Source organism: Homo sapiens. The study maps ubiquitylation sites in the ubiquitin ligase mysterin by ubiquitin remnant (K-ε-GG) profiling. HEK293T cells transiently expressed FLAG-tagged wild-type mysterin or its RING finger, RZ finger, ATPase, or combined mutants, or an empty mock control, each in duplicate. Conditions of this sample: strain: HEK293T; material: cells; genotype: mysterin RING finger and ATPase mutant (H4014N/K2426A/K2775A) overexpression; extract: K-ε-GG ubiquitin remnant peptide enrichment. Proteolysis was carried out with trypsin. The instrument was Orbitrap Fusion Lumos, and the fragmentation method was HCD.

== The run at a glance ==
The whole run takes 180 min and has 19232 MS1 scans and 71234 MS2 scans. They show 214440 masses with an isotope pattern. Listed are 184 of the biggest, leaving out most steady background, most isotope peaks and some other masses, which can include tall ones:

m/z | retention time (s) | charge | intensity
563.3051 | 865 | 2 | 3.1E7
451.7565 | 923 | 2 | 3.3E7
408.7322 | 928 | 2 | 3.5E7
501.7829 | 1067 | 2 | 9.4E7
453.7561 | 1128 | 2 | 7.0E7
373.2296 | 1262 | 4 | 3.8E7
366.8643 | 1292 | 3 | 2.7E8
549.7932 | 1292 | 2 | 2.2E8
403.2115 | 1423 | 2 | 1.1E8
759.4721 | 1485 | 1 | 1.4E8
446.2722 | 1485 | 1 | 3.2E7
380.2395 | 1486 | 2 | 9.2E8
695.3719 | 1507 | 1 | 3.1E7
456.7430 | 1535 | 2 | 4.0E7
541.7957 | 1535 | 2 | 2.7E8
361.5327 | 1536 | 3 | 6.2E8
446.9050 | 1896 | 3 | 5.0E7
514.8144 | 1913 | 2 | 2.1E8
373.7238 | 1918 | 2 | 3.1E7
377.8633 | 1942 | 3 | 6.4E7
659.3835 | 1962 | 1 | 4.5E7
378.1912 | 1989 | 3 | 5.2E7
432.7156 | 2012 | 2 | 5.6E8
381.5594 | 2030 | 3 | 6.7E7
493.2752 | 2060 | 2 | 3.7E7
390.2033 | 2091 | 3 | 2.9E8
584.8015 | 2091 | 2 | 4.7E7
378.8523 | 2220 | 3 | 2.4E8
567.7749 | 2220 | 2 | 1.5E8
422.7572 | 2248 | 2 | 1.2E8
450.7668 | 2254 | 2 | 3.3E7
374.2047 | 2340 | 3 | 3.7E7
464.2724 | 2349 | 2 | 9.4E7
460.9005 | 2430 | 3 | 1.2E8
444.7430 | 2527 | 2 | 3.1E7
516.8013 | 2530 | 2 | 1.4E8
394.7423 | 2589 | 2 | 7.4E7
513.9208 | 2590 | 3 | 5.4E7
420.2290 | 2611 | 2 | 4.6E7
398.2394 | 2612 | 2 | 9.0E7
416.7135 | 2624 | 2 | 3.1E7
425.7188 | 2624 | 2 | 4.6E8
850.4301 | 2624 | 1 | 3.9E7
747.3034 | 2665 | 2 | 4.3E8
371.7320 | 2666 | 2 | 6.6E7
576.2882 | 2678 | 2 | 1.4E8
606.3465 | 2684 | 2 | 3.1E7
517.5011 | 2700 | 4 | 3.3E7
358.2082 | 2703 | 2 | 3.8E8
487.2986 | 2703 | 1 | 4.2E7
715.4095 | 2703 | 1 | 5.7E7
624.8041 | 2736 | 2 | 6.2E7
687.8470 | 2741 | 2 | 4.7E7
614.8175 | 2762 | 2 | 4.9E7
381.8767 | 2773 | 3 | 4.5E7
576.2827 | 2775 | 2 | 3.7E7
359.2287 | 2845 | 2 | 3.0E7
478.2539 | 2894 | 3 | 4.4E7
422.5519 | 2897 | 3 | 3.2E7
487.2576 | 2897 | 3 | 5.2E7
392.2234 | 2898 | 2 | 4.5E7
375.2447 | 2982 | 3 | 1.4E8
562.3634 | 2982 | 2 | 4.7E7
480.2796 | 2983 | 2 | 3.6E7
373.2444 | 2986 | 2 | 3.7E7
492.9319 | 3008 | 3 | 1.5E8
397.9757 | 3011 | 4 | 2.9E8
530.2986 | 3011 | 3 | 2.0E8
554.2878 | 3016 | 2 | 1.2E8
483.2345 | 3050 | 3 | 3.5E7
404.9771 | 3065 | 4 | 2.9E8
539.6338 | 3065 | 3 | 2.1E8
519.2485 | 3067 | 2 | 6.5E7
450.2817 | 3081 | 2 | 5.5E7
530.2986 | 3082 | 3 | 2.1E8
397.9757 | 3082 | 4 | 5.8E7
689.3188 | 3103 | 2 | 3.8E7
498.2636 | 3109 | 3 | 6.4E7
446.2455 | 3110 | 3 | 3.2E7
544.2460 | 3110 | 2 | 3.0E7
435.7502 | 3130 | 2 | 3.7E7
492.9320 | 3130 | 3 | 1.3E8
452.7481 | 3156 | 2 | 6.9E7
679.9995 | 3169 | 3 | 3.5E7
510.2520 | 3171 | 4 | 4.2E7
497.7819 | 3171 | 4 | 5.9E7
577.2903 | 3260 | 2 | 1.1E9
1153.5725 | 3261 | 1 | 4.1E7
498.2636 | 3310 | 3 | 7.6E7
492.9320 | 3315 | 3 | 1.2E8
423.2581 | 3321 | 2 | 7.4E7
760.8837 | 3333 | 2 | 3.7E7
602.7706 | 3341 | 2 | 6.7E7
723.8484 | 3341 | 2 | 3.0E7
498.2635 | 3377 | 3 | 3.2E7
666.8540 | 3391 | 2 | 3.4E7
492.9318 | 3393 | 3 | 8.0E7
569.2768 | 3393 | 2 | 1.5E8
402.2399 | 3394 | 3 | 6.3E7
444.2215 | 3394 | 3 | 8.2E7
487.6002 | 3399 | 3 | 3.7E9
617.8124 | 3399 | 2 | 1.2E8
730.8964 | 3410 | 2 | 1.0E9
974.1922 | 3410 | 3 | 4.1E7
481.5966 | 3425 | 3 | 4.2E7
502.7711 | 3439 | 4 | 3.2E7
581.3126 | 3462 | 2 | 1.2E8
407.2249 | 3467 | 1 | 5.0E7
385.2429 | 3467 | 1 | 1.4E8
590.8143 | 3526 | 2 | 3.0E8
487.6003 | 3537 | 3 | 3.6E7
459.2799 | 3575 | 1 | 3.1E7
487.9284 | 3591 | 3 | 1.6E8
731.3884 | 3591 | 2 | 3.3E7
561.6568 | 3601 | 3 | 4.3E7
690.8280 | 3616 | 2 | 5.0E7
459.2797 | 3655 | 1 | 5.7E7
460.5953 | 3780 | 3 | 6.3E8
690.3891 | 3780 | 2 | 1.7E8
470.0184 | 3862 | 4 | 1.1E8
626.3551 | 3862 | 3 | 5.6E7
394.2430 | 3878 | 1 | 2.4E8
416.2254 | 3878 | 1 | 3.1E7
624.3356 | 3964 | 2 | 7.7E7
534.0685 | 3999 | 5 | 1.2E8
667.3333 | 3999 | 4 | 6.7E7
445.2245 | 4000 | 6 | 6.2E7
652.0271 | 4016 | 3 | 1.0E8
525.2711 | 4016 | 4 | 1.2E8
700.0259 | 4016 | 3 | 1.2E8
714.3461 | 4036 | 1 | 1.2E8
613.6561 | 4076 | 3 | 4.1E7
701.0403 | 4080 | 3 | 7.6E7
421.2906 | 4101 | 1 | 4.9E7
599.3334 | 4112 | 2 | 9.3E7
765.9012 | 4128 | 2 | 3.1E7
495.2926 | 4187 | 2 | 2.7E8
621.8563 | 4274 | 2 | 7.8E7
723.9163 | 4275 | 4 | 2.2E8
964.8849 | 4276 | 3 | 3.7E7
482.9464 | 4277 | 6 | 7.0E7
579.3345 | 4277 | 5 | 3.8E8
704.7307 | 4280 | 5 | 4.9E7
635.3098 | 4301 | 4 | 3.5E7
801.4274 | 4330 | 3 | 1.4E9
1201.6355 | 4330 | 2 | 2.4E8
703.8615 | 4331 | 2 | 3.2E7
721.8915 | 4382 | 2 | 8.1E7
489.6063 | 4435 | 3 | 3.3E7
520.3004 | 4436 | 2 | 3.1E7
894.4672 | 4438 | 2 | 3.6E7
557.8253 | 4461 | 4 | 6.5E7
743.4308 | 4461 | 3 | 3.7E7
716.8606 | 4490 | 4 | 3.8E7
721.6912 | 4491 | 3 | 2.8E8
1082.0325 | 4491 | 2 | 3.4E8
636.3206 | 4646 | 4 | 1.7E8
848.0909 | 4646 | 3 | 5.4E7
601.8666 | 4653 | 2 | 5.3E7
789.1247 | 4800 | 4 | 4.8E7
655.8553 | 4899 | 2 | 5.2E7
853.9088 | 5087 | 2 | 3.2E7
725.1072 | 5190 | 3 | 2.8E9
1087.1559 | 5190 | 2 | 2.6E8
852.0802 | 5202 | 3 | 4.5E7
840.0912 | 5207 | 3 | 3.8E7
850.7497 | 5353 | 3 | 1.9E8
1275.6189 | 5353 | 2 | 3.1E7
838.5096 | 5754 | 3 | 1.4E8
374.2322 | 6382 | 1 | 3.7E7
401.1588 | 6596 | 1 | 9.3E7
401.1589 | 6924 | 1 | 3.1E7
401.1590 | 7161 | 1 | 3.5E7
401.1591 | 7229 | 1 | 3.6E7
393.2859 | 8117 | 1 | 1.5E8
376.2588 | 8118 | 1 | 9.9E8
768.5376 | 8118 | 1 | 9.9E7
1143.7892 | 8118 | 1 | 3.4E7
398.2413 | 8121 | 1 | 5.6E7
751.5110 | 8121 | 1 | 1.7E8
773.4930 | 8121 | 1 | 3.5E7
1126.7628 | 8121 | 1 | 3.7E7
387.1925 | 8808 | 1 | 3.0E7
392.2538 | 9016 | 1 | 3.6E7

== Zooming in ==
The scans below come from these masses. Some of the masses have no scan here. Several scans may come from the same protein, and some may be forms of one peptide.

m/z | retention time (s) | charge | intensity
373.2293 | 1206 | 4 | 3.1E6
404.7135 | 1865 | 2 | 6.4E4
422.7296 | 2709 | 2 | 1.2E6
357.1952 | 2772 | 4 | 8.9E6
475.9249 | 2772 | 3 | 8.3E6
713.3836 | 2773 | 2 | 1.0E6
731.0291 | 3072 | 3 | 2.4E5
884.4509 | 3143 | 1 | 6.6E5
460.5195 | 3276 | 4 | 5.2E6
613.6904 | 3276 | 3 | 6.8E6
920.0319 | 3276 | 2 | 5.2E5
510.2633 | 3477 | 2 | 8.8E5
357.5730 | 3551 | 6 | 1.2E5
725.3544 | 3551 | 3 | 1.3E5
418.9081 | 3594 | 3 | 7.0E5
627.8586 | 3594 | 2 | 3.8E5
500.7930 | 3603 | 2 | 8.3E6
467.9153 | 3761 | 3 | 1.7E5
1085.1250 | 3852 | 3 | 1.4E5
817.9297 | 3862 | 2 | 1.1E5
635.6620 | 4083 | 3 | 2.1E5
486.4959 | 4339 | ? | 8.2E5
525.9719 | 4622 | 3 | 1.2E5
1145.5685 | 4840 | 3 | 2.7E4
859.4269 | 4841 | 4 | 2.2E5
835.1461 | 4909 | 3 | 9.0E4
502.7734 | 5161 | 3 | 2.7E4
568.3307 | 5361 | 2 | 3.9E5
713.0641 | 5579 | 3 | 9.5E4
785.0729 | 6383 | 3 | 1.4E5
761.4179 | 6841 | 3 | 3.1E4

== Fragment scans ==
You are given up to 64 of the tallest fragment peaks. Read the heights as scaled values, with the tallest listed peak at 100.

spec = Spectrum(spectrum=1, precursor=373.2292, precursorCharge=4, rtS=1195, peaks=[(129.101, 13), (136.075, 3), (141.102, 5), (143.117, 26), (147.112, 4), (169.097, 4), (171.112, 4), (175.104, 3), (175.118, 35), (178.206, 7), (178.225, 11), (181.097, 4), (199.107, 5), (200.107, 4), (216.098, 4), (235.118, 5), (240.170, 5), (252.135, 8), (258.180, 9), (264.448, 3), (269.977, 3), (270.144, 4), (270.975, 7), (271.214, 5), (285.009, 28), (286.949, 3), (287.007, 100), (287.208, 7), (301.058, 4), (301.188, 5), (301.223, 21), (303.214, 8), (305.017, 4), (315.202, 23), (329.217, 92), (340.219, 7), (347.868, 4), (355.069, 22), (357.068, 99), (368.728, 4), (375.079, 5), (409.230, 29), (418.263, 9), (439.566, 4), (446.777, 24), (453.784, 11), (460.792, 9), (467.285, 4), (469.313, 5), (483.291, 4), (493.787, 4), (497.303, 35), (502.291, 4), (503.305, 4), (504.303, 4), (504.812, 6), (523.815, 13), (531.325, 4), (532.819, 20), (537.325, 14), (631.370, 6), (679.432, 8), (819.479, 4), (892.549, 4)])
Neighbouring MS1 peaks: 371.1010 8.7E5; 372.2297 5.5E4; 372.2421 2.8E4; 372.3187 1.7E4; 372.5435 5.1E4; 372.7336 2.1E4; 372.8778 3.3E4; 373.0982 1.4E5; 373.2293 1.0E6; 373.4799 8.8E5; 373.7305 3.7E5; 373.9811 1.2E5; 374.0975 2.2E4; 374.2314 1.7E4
Identified fragments: no assignments
Candidate: none found

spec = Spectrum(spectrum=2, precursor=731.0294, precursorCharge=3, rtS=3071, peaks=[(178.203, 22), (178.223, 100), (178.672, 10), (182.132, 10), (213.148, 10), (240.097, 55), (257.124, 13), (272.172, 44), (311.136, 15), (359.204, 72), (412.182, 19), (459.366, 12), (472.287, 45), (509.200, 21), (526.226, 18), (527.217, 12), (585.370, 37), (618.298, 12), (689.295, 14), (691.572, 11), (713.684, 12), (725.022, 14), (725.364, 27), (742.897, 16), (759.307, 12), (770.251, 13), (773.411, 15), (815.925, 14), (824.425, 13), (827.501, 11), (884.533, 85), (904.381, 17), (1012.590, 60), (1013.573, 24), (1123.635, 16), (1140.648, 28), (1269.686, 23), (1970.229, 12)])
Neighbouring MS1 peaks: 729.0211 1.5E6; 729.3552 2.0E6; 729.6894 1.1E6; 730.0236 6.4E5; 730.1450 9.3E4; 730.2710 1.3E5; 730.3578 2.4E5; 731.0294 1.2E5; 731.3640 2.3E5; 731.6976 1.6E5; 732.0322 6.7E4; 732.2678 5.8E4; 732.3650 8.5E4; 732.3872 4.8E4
Identified fragments: b2-NH3 (240.10); b2 (257.12); y2 (272.17); b3-NH3 (311.14); y3 (359.20); b4-NH3 (412.18); y4 (472.29); b5-H2O (526.23); y5 (585.37); b6-H2O (689.30); p-H2O+++ (725.02); y12++ (742.90); y13++ (824.43); y6 (827.50); y7 (884.53); b8-H2O (904.38); y8 (1012.59); y9 (1140.65); y10 (1269.69)
Candidate: QQATDYSQEQQGK[+114.0429]LLSPR
Certainty: very strong
Competing matches: none close

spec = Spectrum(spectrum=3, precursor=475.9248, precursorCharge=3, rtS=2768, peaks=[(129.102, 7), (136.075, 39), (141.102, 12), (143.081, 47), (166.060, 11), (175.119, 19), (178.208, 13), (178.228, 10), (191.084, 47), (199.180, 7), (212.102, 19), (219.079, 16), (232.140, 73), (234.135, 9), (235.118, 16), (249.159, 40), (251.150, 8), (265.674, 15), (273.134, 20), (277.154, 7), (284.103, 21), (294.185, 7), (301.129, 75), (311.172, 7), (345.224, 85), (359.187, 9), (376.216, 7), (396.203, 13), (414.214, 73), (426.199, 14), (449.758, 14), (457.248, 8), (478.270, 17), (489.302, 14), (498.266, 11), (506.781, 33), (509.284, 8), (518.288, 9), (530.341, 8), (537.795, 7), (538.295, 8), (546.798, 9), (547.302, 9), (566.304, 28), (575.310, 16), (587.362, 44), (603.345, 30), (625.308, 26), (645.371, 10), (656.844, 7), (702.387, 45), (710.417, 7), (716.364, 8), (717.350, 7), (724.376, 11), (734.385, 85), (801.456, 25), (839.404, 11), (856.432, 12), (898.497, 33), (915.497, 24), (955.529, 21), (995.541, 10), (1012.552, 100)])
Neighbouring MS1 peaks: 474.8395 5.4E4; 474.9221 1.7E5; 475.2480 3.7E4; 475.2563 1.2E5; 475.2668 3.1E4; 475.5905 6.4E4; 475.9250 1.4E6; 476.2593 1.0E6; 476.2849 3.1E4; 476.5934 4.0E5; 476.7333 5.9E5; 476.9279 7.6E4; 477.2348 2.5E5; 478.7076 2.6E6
Identified fragments: imm(Y) (136.08); y1 (175.12); internal-PN (212.10); y2 (232.14); internal-HP (235.12); a2 (249.16); internal-YH-CO (273.13); b2 (277.15); y4++ (294.19); internal-YH (301.13); internal-PNV (311.17); y3 (345.22); b3-H2O (396.20); b3 (414.21); internal-PNVD (426.20); y8-NH3++ (498.27); y8++ (506.78); y9-H2O++ (566.30); y9++ (575.31); y4 (587.36); b5 (625.31); y10++ (656.84); y5 (702.39); b6 (724.38); y6 (801.46); b7 (839.40); y7 (915.50); y8 (1012.55)
Candidate: IYHPNVDK[+114.0429]LGR
Certainty: very strong
Competing matches: none close

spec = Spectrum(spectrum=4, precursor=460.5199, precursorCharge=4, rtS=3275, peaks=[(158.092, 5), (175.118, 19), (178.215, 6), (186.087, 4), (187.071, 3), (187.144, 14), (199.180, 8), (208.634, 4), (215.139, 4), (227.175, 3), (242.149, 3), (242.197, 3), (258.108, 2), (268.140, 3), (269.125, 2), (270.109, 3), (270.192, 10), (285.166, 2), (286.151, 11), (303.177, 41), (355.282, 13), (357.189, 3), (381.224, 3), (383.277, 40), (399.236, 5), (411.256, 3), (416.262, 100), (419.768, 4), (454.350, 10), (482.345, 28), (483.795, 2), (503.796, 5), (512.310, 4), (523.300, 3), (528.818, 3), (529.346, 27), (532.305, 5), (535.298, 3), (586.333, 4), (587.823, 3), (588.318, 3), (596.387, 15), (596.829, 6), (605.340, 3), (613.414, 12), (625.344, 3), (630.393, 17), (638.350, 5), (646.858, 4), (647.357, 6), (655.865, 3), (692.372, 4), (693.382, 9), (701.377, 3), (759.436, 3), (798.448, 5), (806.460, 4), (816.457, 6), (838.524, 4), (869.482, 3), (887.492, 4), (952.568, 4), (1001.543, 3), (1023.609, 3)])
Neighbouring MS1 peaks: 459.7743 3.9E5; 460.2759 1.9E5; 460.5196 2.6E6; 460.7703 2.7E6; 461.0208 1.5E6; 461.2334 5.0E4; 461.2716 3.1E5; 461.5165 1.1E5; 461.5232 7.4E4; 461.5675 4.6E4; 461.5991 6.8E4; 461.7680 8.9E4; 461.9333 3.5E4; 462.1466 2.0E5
Identified fragments: y1-NH3 (158.09); y1 (175.12); internal-NA (186.09); internal-GE (187.07); internal-TL-CO (187.14); internal-LI-CO (199.18); y3++ (208.63); internal-TL (215.14); internal-LI (227.18); internal-LQ (242.15); a2 (242.20); internal-AGE (258.11); b2 (270.19); y2-H2O (285.17); y2-NH3 (286.15); y2 (303.18); a3 (355.28); internal-NK[+114.0429] (357.19); b3 (383.28); y3-NH3 (399.24); b6-NH3++ (411.26); y3 (416.26); b6++ (419.77); a4 (454.35); b4 (482.35); b8-NH3++ (503.80); b8++ (512.31); y4 (529.35); b9-NH3++ (532.31); b5 (596.39); b10-NH3++ (596.83); b10++ (605.34); y5 (630.39); b11-H2O++ (646.86); b11-NH3++ (647.36); b11++ (655.87); y6 (759.44); y7-H2O (798.45); y7 (816.46); b6 (838.52); y8-H2O (869.48); y8 (887.49); b7 (952.57); y9 (1001.54); b8 (1023.61)
Candidate: RLIVNK[+114.0429]NAGETLLQR
Certainty: very strong
Competing matches: none close

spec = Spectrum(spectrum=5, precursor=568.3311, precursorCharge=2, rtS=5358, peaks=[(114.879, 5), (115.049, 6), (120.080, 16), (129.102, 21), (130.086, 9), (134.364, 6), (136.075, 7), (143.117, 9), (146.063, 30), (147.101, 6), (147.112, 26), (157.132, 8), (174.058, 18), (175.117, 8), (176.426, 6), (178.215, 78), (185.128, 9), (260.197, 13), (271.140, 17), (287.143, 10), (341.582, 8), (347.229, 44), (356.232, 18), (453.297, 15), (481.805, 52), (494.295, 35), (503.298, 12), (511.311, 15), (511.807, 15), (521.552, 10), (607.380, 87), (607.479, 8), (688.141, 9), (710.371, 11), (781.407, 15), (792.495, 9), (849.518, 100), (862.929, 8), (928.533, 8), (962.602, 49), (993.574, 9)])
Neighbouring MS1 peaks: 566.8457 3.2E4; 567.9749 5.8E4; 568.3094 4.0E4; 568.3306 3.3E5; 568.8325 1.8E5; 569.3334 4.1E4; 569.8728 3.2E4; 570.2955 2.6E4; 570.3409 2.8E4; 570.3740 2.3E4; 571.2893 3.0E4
Identified fragments: imm(F) (120.08); y1-H2O (129.10); y1-NH3 (130.09); a1 (146.06); y1 (147.11); b1 (174.06); y2 (260.20); b2 (287.14); y3 (347.23); internal-IK[+114.0429] (356.23); y7++ (481.81); y4 (494.30); internal-K[+114.0429]LF (503.30); y5 (607.38); y6 (849.52); y7 (962.60)
Candidate: [+42.0106]-MIK[+114.0429]LFSLK
Certainty: very strong
Competing matches: none close

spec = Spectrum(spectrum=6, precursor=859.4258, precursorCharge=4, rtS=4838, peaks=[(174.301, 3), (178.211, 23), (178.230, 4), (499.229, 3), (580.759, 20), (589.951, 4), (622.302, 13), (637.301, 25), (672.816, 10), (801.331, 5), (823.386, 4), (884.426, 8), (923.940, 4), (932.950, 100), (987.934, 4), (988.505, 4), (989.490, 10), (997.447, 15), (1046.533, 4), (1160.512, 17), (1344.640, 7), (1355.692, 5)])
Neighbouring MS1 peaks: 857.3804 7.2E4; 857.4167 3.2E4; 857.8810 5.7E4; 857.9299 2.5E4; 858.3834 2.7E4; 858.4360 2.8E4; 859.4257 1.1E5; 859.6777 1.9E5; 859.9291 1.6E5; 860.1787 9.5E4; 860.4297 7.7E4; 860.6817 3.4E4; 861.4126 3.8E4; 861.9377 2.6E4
Identified fragments: y15+++ (589.95); y16+++ (622.30); b8 (801.33); y15++ (884.43); y16-H2O++ (923.94); y16++ (932.95); y17++ (989.49); b10 (997.45); y8-H2O (1046.53); b11 (1160.51); b13 (1344.64); y11 (1355.69)
Candidate: SPEEGAETPVYLALLPPDAEGPHGQFVSEK[+114.0429]R
Certainty: strong
Competing matches: none close

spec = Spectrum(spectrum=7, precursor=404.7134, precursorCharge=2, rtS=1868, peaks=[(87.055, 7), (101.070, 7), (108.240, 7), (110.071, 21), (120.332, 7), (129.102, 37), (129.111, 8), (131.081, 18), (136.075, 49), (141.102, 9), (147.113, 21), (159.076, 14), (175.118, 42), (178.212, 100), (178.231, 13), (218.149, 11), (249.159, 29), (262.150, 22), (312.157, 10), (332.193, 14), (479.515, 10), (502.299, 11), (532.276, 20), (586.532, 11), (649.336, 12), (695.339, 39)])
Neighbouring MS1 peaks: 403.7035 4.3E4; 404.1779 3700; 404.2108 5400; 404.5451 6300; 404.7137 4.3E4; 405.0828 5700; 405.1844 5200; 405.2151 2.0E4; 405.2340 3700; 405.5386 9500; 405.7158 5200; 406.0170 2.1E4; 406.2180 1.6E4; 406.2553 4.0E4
Identified fragments: no assignments
Candidate: no peptide assigned

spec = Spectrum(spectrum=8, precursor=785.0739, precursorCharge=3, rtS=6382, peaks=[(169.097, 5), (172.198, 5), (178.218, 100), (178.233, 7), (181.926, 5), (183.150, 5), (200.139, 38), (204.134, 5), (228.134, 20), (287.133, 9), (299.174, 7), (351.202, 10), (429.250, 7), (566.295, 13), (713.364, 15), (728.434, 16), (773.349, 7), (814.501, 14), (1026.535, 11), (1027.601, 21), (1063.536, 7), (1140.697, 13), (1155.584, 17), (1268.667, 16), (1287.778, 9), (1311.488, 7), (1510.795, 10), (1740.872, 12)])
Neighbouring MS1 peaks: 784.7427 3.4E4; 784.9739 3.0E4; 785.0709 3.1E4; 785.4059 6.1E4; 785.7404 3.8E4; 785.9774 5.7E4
Identified fragments: a2 (200.14); y2 (204.13); b2 (228.13); internal-ANT (287.13); b3 (299.17); y3 (351.20); y5 (566.30); y6 (713.36); y8 (1026.54); y18++ (1063.54); y9 (1155.58); y10 (1268.67); y12 (1510.80); y14 (1740.87)
Candidate: NLANTVTEEILEK[+114.0429]AFSQFGK
Certainty: very strong
Competing matches: none close
Another precursor seems to contribute: IPAFLNVVDIAGLVK (2+), giving b4 (429.25); y8 (814.50); y11 (1140.70); y12 (1287.78)

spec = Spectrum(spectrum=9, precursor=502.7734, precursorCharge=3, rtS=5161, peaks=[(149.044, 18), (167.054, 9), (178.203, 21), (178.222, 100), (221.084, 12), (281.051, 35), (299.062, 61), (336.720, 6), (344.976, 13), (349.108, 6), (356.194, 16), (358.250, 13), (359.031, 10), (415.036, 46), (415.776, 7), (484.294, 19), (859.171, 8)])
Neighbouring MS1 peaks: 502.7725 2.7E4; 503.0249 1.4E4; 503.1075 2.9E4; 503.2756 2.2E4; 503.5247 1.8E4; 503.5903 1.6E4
Identified fragments: no assignments
Candidate: unidentified

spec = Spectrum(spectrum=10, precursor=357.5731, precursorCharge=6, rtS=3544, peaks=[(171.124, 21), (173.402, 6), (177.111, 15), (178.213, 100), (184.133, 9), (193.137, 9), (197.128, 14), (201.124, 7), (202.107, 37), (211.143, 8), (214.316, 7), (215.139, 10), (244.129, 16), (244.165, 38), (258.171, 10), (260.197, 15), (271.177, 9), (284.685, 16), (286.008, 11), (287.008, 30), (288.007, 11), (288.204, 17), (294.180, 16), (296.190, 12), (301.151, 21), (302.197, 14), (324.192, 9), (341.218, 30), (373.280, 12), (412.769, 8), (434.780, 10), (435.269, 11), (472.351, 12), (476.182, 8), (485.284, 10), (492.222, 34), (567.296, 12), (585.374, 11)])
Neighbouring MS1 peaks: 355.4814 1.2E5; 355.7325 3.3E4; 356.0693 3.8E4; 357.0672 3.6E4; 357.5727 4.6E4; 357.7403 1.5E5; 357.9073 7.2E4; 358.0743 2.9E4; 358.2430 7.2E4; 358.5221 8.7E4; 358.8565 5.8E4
Identified fragments: no assignments
Candidate: no confident match

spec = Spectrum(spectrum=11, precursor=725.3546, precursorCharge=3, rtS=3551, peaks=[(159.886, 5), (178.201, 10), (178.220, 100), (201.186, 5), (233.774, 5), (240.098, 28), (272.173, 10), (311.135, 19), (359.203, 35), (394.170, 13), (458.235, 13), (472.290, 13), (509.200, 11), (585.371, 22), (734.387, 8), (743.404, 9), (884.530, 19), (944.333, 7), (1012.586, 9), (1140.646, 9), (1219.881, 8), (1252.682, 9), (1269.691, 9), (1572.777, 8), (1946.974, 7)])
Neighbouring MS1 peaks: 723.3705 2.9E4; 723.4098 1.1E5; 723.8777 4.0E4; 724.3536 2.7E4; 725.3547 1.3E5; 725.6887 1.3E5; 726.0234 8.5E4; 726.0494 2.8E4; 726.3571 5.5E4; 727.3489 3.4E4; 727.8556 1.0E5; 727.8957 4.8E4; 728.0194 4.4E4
Compared with scan 2, the neutral mass is about 17.02 Da lighter. Recurring here: scan 2's y2, y3, y4, y5, y7, y8, y9 and y10. Moved by the same mass: that scan's b2 to 240.10.
Identified fragments: b2 (240.10); y2 (272.17); b3 (311.14); y3 (359.20); b4-H2O (394.17); y4 (472.29); b5-H2O (509.20); y5 (585.37); y12-NH3++ (734.39); y7 (884.53); y8 (1012.59); y9 (1140.65); y10 (1269.69)
Candidate: [-17.0265]-QQATDYSQEQQGK[+114.0429]LLSPR
Certainty: very strong
Competing matches: none close

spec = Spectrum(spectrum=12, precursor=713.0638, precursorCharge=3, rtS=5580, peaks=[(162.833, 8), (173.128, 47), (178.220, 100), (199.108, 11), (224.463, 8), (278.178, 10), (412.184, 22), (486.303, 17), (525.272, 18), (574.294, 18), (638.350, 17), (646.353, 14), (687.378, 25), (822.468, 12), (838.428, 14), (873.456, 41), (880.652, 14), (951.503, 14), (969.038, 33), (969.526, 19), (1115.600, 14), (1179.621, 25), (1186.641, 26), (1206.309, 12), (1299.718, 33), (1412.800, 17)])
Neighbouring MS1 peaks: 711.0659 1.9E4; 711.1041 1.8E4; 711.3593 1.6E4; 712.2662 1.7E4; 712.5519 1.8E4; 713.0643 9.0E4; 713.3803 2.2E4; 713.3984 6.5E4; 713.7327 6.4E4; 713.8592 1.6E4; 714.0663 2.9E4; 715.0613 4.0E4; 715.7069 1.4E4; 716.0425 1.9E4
Identified fragments: a2 (173.13); internal-PEGQ (412.18); y5 (574.29); internal-PEGQII (638.35); y6 (687.38); y7 (873.46); y16++ (969.04); y8 (1115.60); y9 (1186.64); y10 (1299.72); y11 (1412.80)
Candidate: TVPEGQIILAK[+114.0429]WLEQAAR
Certainty: strong
Competing matches: none close

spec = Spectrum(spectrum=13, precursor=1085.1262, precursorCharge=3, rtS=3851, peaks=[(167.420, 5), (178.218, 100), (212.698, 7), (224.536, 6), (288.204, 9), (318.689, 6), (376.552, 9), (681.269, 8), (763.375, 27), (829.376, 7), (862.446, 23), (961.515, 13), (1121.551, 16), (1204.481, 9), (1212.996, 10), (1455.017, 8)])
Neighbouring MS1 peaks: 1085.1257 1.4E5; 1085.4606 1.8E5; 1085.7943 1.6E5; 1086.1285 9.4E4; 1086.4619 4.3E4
Identified fragments: y2 (288.20); y6 (763.38); b6 (829.38); y7 (862.45); y8 (961.52); y9 (1121.55); y21-NH3++ (1204.48); y21++ (1213.00)
Candidate: NNQETK[+114.0429]PSDDENSDNSNEC[+57.0215]VVC[+57.0215]LSDLR
Certainty: weak
Competing matches: none close

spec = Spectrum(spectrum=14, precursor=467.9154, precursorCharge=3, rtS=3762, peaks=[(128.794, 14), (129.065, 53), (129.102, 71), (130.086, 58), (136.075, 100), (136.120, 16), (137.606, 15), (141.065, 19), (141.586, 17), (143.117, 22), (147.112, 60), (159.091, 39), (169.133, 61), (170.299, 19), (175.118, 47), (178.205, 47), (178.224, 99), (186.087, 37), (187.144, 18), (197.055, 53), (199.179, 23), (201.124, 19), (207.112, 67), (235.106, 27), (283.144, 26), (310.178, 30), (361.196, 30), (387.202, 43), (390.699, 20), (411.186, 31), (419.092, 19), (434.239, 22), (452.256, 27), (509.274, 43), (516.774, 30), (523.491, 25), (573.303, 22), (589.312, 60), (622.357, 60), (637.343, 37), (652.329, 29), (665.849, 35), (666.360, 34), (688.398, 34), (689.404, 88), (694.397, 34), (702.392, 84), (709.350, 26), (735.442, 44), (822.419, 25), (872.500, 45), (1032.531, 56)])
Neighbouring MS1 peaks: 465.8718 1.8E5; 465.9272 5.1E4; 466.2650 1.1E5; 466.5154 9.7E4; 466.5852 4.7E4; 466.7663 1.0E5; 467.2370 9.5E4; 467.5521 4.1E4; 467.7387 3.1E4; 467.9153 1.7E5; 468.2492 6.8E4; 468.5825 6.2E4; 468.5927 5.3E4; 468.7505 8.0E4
Identified fragments: b2 (129.07); y1-H2O (129.10); y1-NH3 (130.09); imm(Y) (136.08); y1 (147.11); b3 (186.09); y2 (310.18); b8++ (390.70); y4-H2O (434.24); y4 (452.26); y5 (509.27); y9++ (516.77); y10++ (573.30); y6 (622.36); y12++ (637.34); y13++ (665.85); y7 (735.44); y8 (872.50); y9 (1032.53)
Candidate: AGGALC[+57.0215]HILGAAYK
Certainty: very strong
Competing matches: none close

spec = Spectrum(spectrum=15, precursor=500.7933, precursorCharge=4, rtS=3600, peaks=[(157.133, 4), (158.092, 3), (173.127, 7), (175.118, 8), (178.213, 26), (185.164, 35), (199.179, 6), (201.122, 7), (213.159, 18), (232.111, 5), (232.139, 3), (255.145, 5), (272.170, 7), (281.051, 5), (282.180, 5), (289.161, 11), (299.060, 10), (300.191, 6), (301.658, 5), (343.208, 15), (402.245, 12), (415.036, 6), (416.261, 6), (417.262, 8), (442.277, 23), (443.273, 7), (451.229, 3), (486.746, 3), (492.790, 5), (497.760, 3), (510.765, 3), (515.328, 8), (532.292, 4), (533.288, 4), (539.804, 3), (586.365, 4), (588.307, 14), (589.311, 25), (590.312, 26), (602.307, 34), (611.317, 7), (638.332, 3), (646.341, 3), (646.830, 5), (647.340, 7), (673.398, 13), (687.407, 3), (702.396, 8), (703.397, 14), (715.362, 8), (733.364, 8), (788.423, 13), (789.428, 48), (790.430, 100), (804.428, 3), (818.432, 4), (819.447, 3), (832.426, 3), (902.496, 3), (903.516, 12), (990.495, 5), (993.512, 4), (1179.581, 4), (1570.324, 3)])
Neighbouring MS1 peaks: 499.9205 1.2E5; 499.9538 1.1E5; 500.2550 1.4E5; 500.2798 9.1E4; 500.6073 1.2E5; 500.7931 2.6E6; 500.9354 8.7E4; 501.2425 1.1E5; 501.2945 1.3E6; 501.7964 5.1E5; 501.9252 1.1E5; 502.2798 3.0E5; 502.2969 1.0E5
Identified fragments: no assignments
Candidate: no confident match

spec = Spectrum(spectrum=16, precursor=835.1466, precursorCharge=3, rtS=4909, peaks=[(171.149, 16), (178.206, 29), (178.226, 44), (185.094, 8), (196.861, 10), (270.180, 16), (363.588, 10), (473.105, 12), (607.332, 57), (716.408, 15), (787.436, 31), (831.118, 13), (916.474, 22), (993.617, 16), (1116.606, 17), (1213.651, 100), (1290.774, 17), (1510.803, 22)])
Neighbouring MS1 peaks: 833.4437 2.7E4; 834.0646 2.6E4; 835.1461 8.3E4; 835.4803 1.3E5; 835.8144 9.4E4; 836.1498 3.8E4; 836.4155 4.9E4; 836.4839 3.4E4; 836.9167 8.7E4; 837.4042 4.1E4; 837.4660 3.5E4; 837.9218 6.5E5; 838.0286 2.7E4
Identified fragments: a2 (171.15); b3 (270.18); y11++ (607.33); y6 (716.41); y7 (787.44); y8 (916.47); b9 (993.62); y10 (1116.61); y11 (1213.65); b12 (1290.77); y14 (1510.80)
Candidate: VVALASK[+114.0429]PLPTVPSLEAAQQLTR
Certainty: strong
Competing matches: none close

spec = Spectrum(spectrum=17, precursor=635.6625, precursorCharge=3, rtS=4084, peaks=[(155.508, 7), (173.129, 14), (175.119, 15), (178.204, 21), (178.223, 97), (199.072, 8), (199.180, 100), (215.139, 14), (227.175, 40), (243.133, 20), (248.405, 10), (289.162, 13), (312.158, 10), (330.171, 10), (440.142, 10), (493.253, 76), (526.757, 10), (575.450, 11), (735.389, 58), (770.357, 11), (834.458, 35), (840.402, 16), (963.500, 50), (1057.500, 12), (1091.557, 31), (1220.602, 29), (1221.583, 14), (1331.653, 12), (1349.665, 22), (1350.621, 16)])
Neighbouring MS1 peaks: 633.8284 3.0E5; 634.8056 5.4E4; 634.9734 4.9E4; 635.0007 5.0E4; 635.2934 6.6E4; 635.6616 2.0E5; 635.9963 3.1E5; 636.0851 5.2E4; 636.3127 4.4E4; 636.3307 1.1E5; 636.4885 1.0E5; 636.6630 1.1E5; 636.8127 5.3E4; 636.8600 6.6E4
Identified fragments: y1 (175.12); a2 (199.18); internal-LE-CO (215.14); b2 (227.18); internal-LE (243.13); y2 (289.16); y4 (493.25); y5 (735.39); y6 (834.46); y7 (963.50); y8 (1091.56); y9 (1220.60)
Candidate: LLESLEEQEVK[+114.0429]GFNR
Certainty: very strong
Competing matches: none close

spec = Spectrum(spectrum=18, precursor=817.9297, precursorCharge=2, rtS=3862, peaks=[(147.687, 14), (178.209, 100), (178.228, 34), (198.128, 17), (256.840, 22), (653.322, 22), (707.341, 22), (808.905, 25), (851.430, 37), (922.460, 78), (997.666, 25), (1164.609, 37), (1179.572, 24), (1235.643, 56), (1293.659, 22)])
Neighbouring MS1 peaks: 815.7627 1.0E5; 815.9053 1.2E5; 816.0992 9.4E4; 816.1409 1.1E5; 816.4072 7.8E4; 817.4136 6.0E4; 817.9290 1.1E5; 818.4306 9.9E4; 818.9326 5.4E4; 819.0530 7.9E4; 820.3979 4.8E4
Identified fragments: y7 (851.43); y8 (922.46); y9 (1164.61); y10 (1235.64)
Candidate: VASAAAK[+114.0429]AALEEFSR
Certainty: strong
Competing matches: none close

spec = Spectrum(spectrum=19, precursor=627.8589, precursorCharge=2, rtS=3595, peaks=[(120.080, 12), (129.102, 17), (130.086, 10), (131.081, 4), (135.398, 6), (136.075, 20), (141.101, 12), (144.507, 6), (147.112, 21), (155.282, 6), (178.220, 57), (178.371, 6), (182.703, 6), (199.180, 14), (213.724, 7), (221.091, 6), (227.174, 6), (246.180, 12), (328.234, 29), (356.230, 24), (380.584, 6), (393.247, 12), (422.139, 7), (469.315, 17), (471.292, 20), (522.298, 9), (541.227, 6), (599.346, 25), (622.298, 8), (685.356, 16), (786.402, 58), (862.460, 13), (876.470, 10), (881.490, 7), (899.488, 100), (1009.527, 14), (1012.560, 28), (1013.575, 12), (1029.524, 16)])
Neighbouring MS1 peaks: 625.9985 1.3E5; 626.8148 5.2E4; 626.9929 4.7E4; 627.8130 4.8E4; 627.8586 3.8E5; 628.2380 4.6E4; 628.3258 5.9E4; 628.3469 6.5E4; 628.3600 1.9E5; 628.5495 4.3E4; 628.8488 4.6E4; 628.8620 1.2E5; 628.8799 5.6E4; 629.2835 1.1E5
Identified fragments: imm(F) (120.08); y1-H2O (129.10); y1-NH3 (130.09); imm(Y) (136.08); y1 (147.11); internal-LL-CO (199.18); internal-LL (227.17); y2 (246.18); a2 (328.23); b2 (356.23); y3 (393.25); b3 (469.32); y4 (522.30); internal-TYEF (541.23); y5 (685.36); y6 (786.40); b6 (862.46); y7-H2O (881.49); y7 (899.49); b7 (1009.53); y8 (1012.56)
Candidate: K[+114.0429]LLTYEFVK
Certainty: very strong
Competing matches: none close

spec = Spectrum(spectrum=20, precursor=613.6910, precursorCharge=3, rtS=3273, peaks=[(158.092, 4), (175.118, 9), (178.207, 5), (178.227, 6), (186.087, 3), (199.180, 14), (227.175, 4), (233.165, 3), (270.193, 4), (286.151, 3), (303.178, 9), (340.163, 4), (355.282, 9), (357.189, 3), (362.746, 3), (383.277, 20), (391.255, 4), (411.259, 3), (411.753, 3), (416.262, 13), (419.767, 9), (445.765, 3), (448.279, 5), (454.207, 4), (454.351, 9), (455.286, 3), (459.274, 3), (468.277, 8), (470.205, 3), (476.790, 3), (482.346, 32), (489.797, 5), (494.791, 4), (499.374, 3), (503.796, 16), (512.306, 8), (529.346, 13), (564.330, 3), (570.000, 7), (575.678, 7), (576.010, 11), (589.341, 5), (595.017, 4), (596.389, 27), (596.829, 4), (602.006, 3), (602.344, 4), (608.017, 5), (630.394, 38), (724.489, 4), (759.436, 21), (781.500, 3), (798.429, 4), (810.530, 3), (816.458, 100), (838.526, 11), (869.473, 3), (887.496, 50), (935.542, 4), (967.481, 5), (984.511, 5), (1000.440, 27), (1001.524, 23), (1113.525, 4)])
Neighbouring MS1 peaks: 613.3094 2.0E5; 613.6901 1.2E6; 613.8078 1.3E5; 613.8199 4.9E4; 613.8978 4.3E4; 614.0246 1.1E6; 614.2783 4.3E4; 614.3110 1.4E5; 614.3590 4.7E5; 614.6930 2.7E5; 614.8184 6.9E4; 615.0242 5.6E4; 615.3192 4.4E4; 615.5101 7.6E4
Same neutral mass as scan 4, in a different charge state and at about the same time. Recurring here: scan 4's y1, y2, y3, y4, y5, y6, y7 and y8.
Identified fragments: y1-NH3 (158.09); y1 (175.12); internal-NA (186.09); internal-LI-CO (199.18); internal-LI (227.18); b4-NH3++ (233.17); b2 (270.19); y2-NH3 (286.15); y2 (303.18); a3 (355.28); internal-NK[+114.0429] (357.19); b3 (383.28); y3 (416.26); b6++ (419.77); a4 (454.35); b7-NH3++ (468.28); b7++ (476.79); b4 (482.35); b8-NH3++ (503.80); b8++ (512.31); y4 (529.35); b5 (596.39); b10-NH3++ (596.83); p-NH3+++ (608.02); y5 (630.39); y6 (759.44); a6 (810.53); y7 (816.46); b6 (838.53); y8 (887.50); b7-NH3 (935.54); y9-NH3 (984.51)
Candidate: RLIVNK[+114.0429]NAGETLLQR
Certainty: very strong
Competing matches: none close

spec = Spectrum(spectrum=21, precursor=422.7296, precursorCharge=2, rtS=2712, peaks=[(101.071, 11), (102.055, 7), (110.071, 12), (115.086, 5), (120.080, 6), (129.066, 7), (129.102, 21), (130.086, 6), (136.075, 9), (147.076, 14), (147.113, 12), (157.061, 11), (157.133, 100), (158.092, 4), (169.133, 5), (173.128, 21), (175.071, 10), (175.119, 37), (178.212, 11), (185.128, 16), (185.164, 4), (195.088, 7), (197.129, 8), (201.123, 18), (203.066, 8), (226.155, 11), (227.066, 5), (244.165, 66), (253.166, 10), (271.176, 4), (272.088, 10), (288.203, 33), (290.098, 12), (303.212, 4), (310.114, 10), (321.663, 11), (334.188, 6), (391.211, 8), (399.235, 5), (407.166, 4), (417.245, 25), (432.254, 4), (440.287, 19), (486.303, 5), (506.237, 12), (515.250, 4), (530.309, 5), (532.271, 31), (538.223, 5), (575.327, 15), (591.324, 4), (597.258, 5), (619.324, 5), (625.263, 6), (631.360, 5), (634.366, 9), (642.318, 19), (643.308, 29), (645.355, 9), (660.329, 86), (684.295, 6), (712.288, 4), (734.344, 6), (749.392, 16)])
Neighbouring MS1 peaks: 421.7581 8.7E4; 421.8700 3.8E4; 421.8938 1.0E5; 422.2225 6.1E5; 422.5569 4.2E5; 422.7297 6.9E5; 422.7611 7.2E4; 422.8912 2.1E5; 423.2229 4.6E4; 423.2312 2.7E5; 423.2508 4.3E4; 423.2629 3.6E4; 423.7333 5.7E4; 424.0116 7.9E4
Identified fragments: imm(Q) (101.07); imm(E) (102.06); a2 (157.13); y1-NH3 (158.09); y1 (175.12); b2 (185.13); y2-NH3 (271.18); y2 (288.20); y5-H2O++ (321.66); y3-H2O (399.24); y3 (417.25); y4-NH3 (515.25); y4 (532.27); y5-H2O (642.32); y5-NH3 (643.31); y5 (660.33)
Candidate: AIQDEIR
Certainty: moderate
Competing matches: ALQDELR (very weak)
Mass alone cannot separate the I and L versions.

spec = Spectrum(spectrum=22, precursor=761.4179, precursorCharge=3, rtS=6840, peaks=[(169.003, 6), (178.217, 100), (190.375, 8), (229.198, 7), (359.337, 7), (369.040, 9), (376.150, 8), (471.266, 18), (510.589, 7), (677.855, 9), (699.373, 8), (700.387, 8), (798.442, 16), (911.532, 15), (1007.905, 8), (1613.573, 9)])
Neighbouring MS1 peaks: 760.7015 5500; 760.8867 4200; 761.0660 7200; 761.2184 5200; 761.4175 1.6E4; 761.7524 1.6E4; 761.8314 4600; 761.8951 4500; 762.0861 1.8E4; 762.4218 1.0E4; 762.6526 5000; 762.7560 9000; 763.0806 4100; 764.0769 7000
Identified fragments: b3 (376.15); y4 (471.27); b11-NH3++ (677.86); y6 (699.37); y7 (798.44); y8 (911.53)
Candidate: DPYALDLIDK[+114.0429]LLVLDPAQR
Certainty: strong
Competing matches: none close

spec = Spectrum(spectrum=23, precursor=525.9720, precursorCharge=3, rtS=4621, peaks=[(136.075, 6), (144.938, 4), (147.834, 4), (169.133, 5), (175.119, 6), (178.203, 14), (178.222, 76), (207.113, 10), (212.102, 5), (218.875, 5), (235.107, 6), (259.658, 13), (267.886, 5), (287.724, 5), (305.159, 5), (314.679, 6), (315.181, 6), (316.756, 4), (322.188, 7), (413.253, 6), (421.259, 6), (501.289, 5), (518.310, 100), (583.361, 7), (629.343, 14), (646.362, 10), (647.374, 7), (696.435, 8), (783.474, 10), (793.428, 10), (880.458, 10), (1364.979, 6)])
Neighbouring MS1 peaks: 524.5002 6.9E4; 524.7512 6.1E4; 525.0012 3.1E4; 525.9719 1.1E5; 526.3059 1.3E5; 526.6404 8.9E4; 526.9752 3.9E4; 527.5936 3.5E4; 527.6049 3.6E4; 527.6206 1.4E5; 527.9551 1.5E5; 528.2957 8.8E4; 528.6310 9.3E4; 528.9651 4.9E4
Identified fragments: y1 (175.12); internal-SF-CO (207.11); internal-SF (235.11); y4++ (259.66); y2-NH3 (305.16); y2 (322.19); b3 (413.25); y3 (421.26); y4-NH3 (501.29); y4 (518.31); b5 (583.36); y5-NH3 (629.34); y5 (646.36); b6 (696.44); b7 (783.47); y6 (793.43); y7 (880.46)
Candidate: LGK[+114.0429]LGISFQPVFR
Certainty: very strong
Competing matches: none close

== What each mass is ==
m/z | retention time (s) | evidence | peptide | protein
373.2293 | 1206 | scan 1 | unlabelled | -
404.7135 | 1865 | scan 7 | unlabelled | -
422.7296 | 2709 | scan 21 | AIQDEIR (I or L uncertain) | MAD2L1 (or a close relative)
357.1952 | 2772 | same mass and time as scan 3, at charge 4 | IYHPNVDK[+114.0429]LGR | UBE2N
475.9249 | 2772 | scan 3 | IYHPNVDK[+114.0429]LGR | UBE2N
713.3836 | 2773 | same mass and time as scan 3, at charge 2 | IYHPNVDK[+114.0429]LGR | UBE2N
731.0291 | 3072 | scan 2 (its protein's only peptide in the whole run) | QQATDYSQEQQGK[+114.0429]LLSPR | HIVEP1 (rests on one peptide)
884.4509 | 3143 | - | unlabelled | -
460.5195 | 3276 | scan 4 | RLIVNK[+114.0429]NAGETLLQR | BCORL1 (or a close relative)
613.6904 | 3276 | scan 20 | RLIVNK[+114.0429]NAGETLLQR | BCORL1 (or a close relative)
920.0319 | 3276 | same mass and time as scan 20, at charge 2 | RLIVNK[+114.0429]NAGETLLQR | BCORL1 (or a close relative)
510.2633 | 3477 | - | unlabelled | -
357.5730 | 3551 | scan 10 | unlabelled | -
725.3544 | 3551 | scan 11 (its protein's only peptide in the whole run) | [-17.0265]-QQATDYSQEQQGK[+114.0429]LLSPR | HIVEP1 (rests on one peptide)
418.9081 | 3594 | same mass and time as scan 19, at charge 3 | K[+114.0429]LLTYEFVK | MAGED1
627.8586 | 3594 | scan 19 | K[+114.0429]LLTYEFVK | MAGED1
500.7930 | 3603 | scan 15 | unlabelled | -
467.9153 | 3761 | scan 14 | AGGALC[+57.0215]HILGAAYK | SMARCC1
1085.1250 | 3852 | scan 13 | NNQETK[+114.0429]PSDDENSDNSNEC[+57.0215]VVC[+57.0215]LSDLR (uncertain) | MGRN1, if the peptide is right
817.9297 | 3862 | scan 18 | VASAAAK[+114.0429]AALEEFSR | SMARCC1
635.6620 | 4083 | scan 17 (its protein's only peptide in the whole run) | LLESLEEQEVK[+114.0429]GFNR | ANKRD46 (rests on one peptide)
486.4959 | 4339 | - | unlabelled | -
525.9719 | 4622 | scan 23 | LGK[+114.0429]LGISFQPVFR | KNTC1
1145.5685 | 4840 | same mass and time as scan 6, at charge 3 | SPEEGAETPVYLALLPPDAEGPHGQFVSEK[+114.0429]R | CBR1
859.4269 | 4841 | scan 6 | SPEEGAETPVYLALLPPDAEGPHGQFVSEK[+114.0429]R | CBR1
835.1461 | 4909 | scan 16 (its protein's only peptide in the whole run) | VVALASK[+114.0429]PLPTVPSLEAAQQLTR | ATP13A2 (rests on one peptide)
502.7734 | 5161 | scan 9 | unlabelled | -
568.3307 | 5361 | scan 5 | [+42.0106]-MIK[+114.0429]LFSLK | UBE2M
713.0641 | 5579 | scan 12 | TVPEGQIILAK[+114.0429]WLEQAAR | KNTC1
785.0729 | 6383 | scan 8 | NLANTVTEEILEK[+114.0429]AFSQFGK | SYNCRIP
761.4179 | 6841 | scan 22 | DPYALDLIDK[+114.0429]LLVLDPAQR | CDK9

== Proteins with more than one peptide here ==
- Scans 12 and 23: 2 peptides of Kinetochore-associated protein 1 (KNTC1, P50748). These scans cover residues 615-632 and 1411-1423 of its 2209 residues.
- Scans 14 and 18: 2 peptides of SWI/SNF complex subunit SMARCC1 (SMARCC1, Q92922). These scans cover residues 114-127 and 710-724 of its 1105 residues.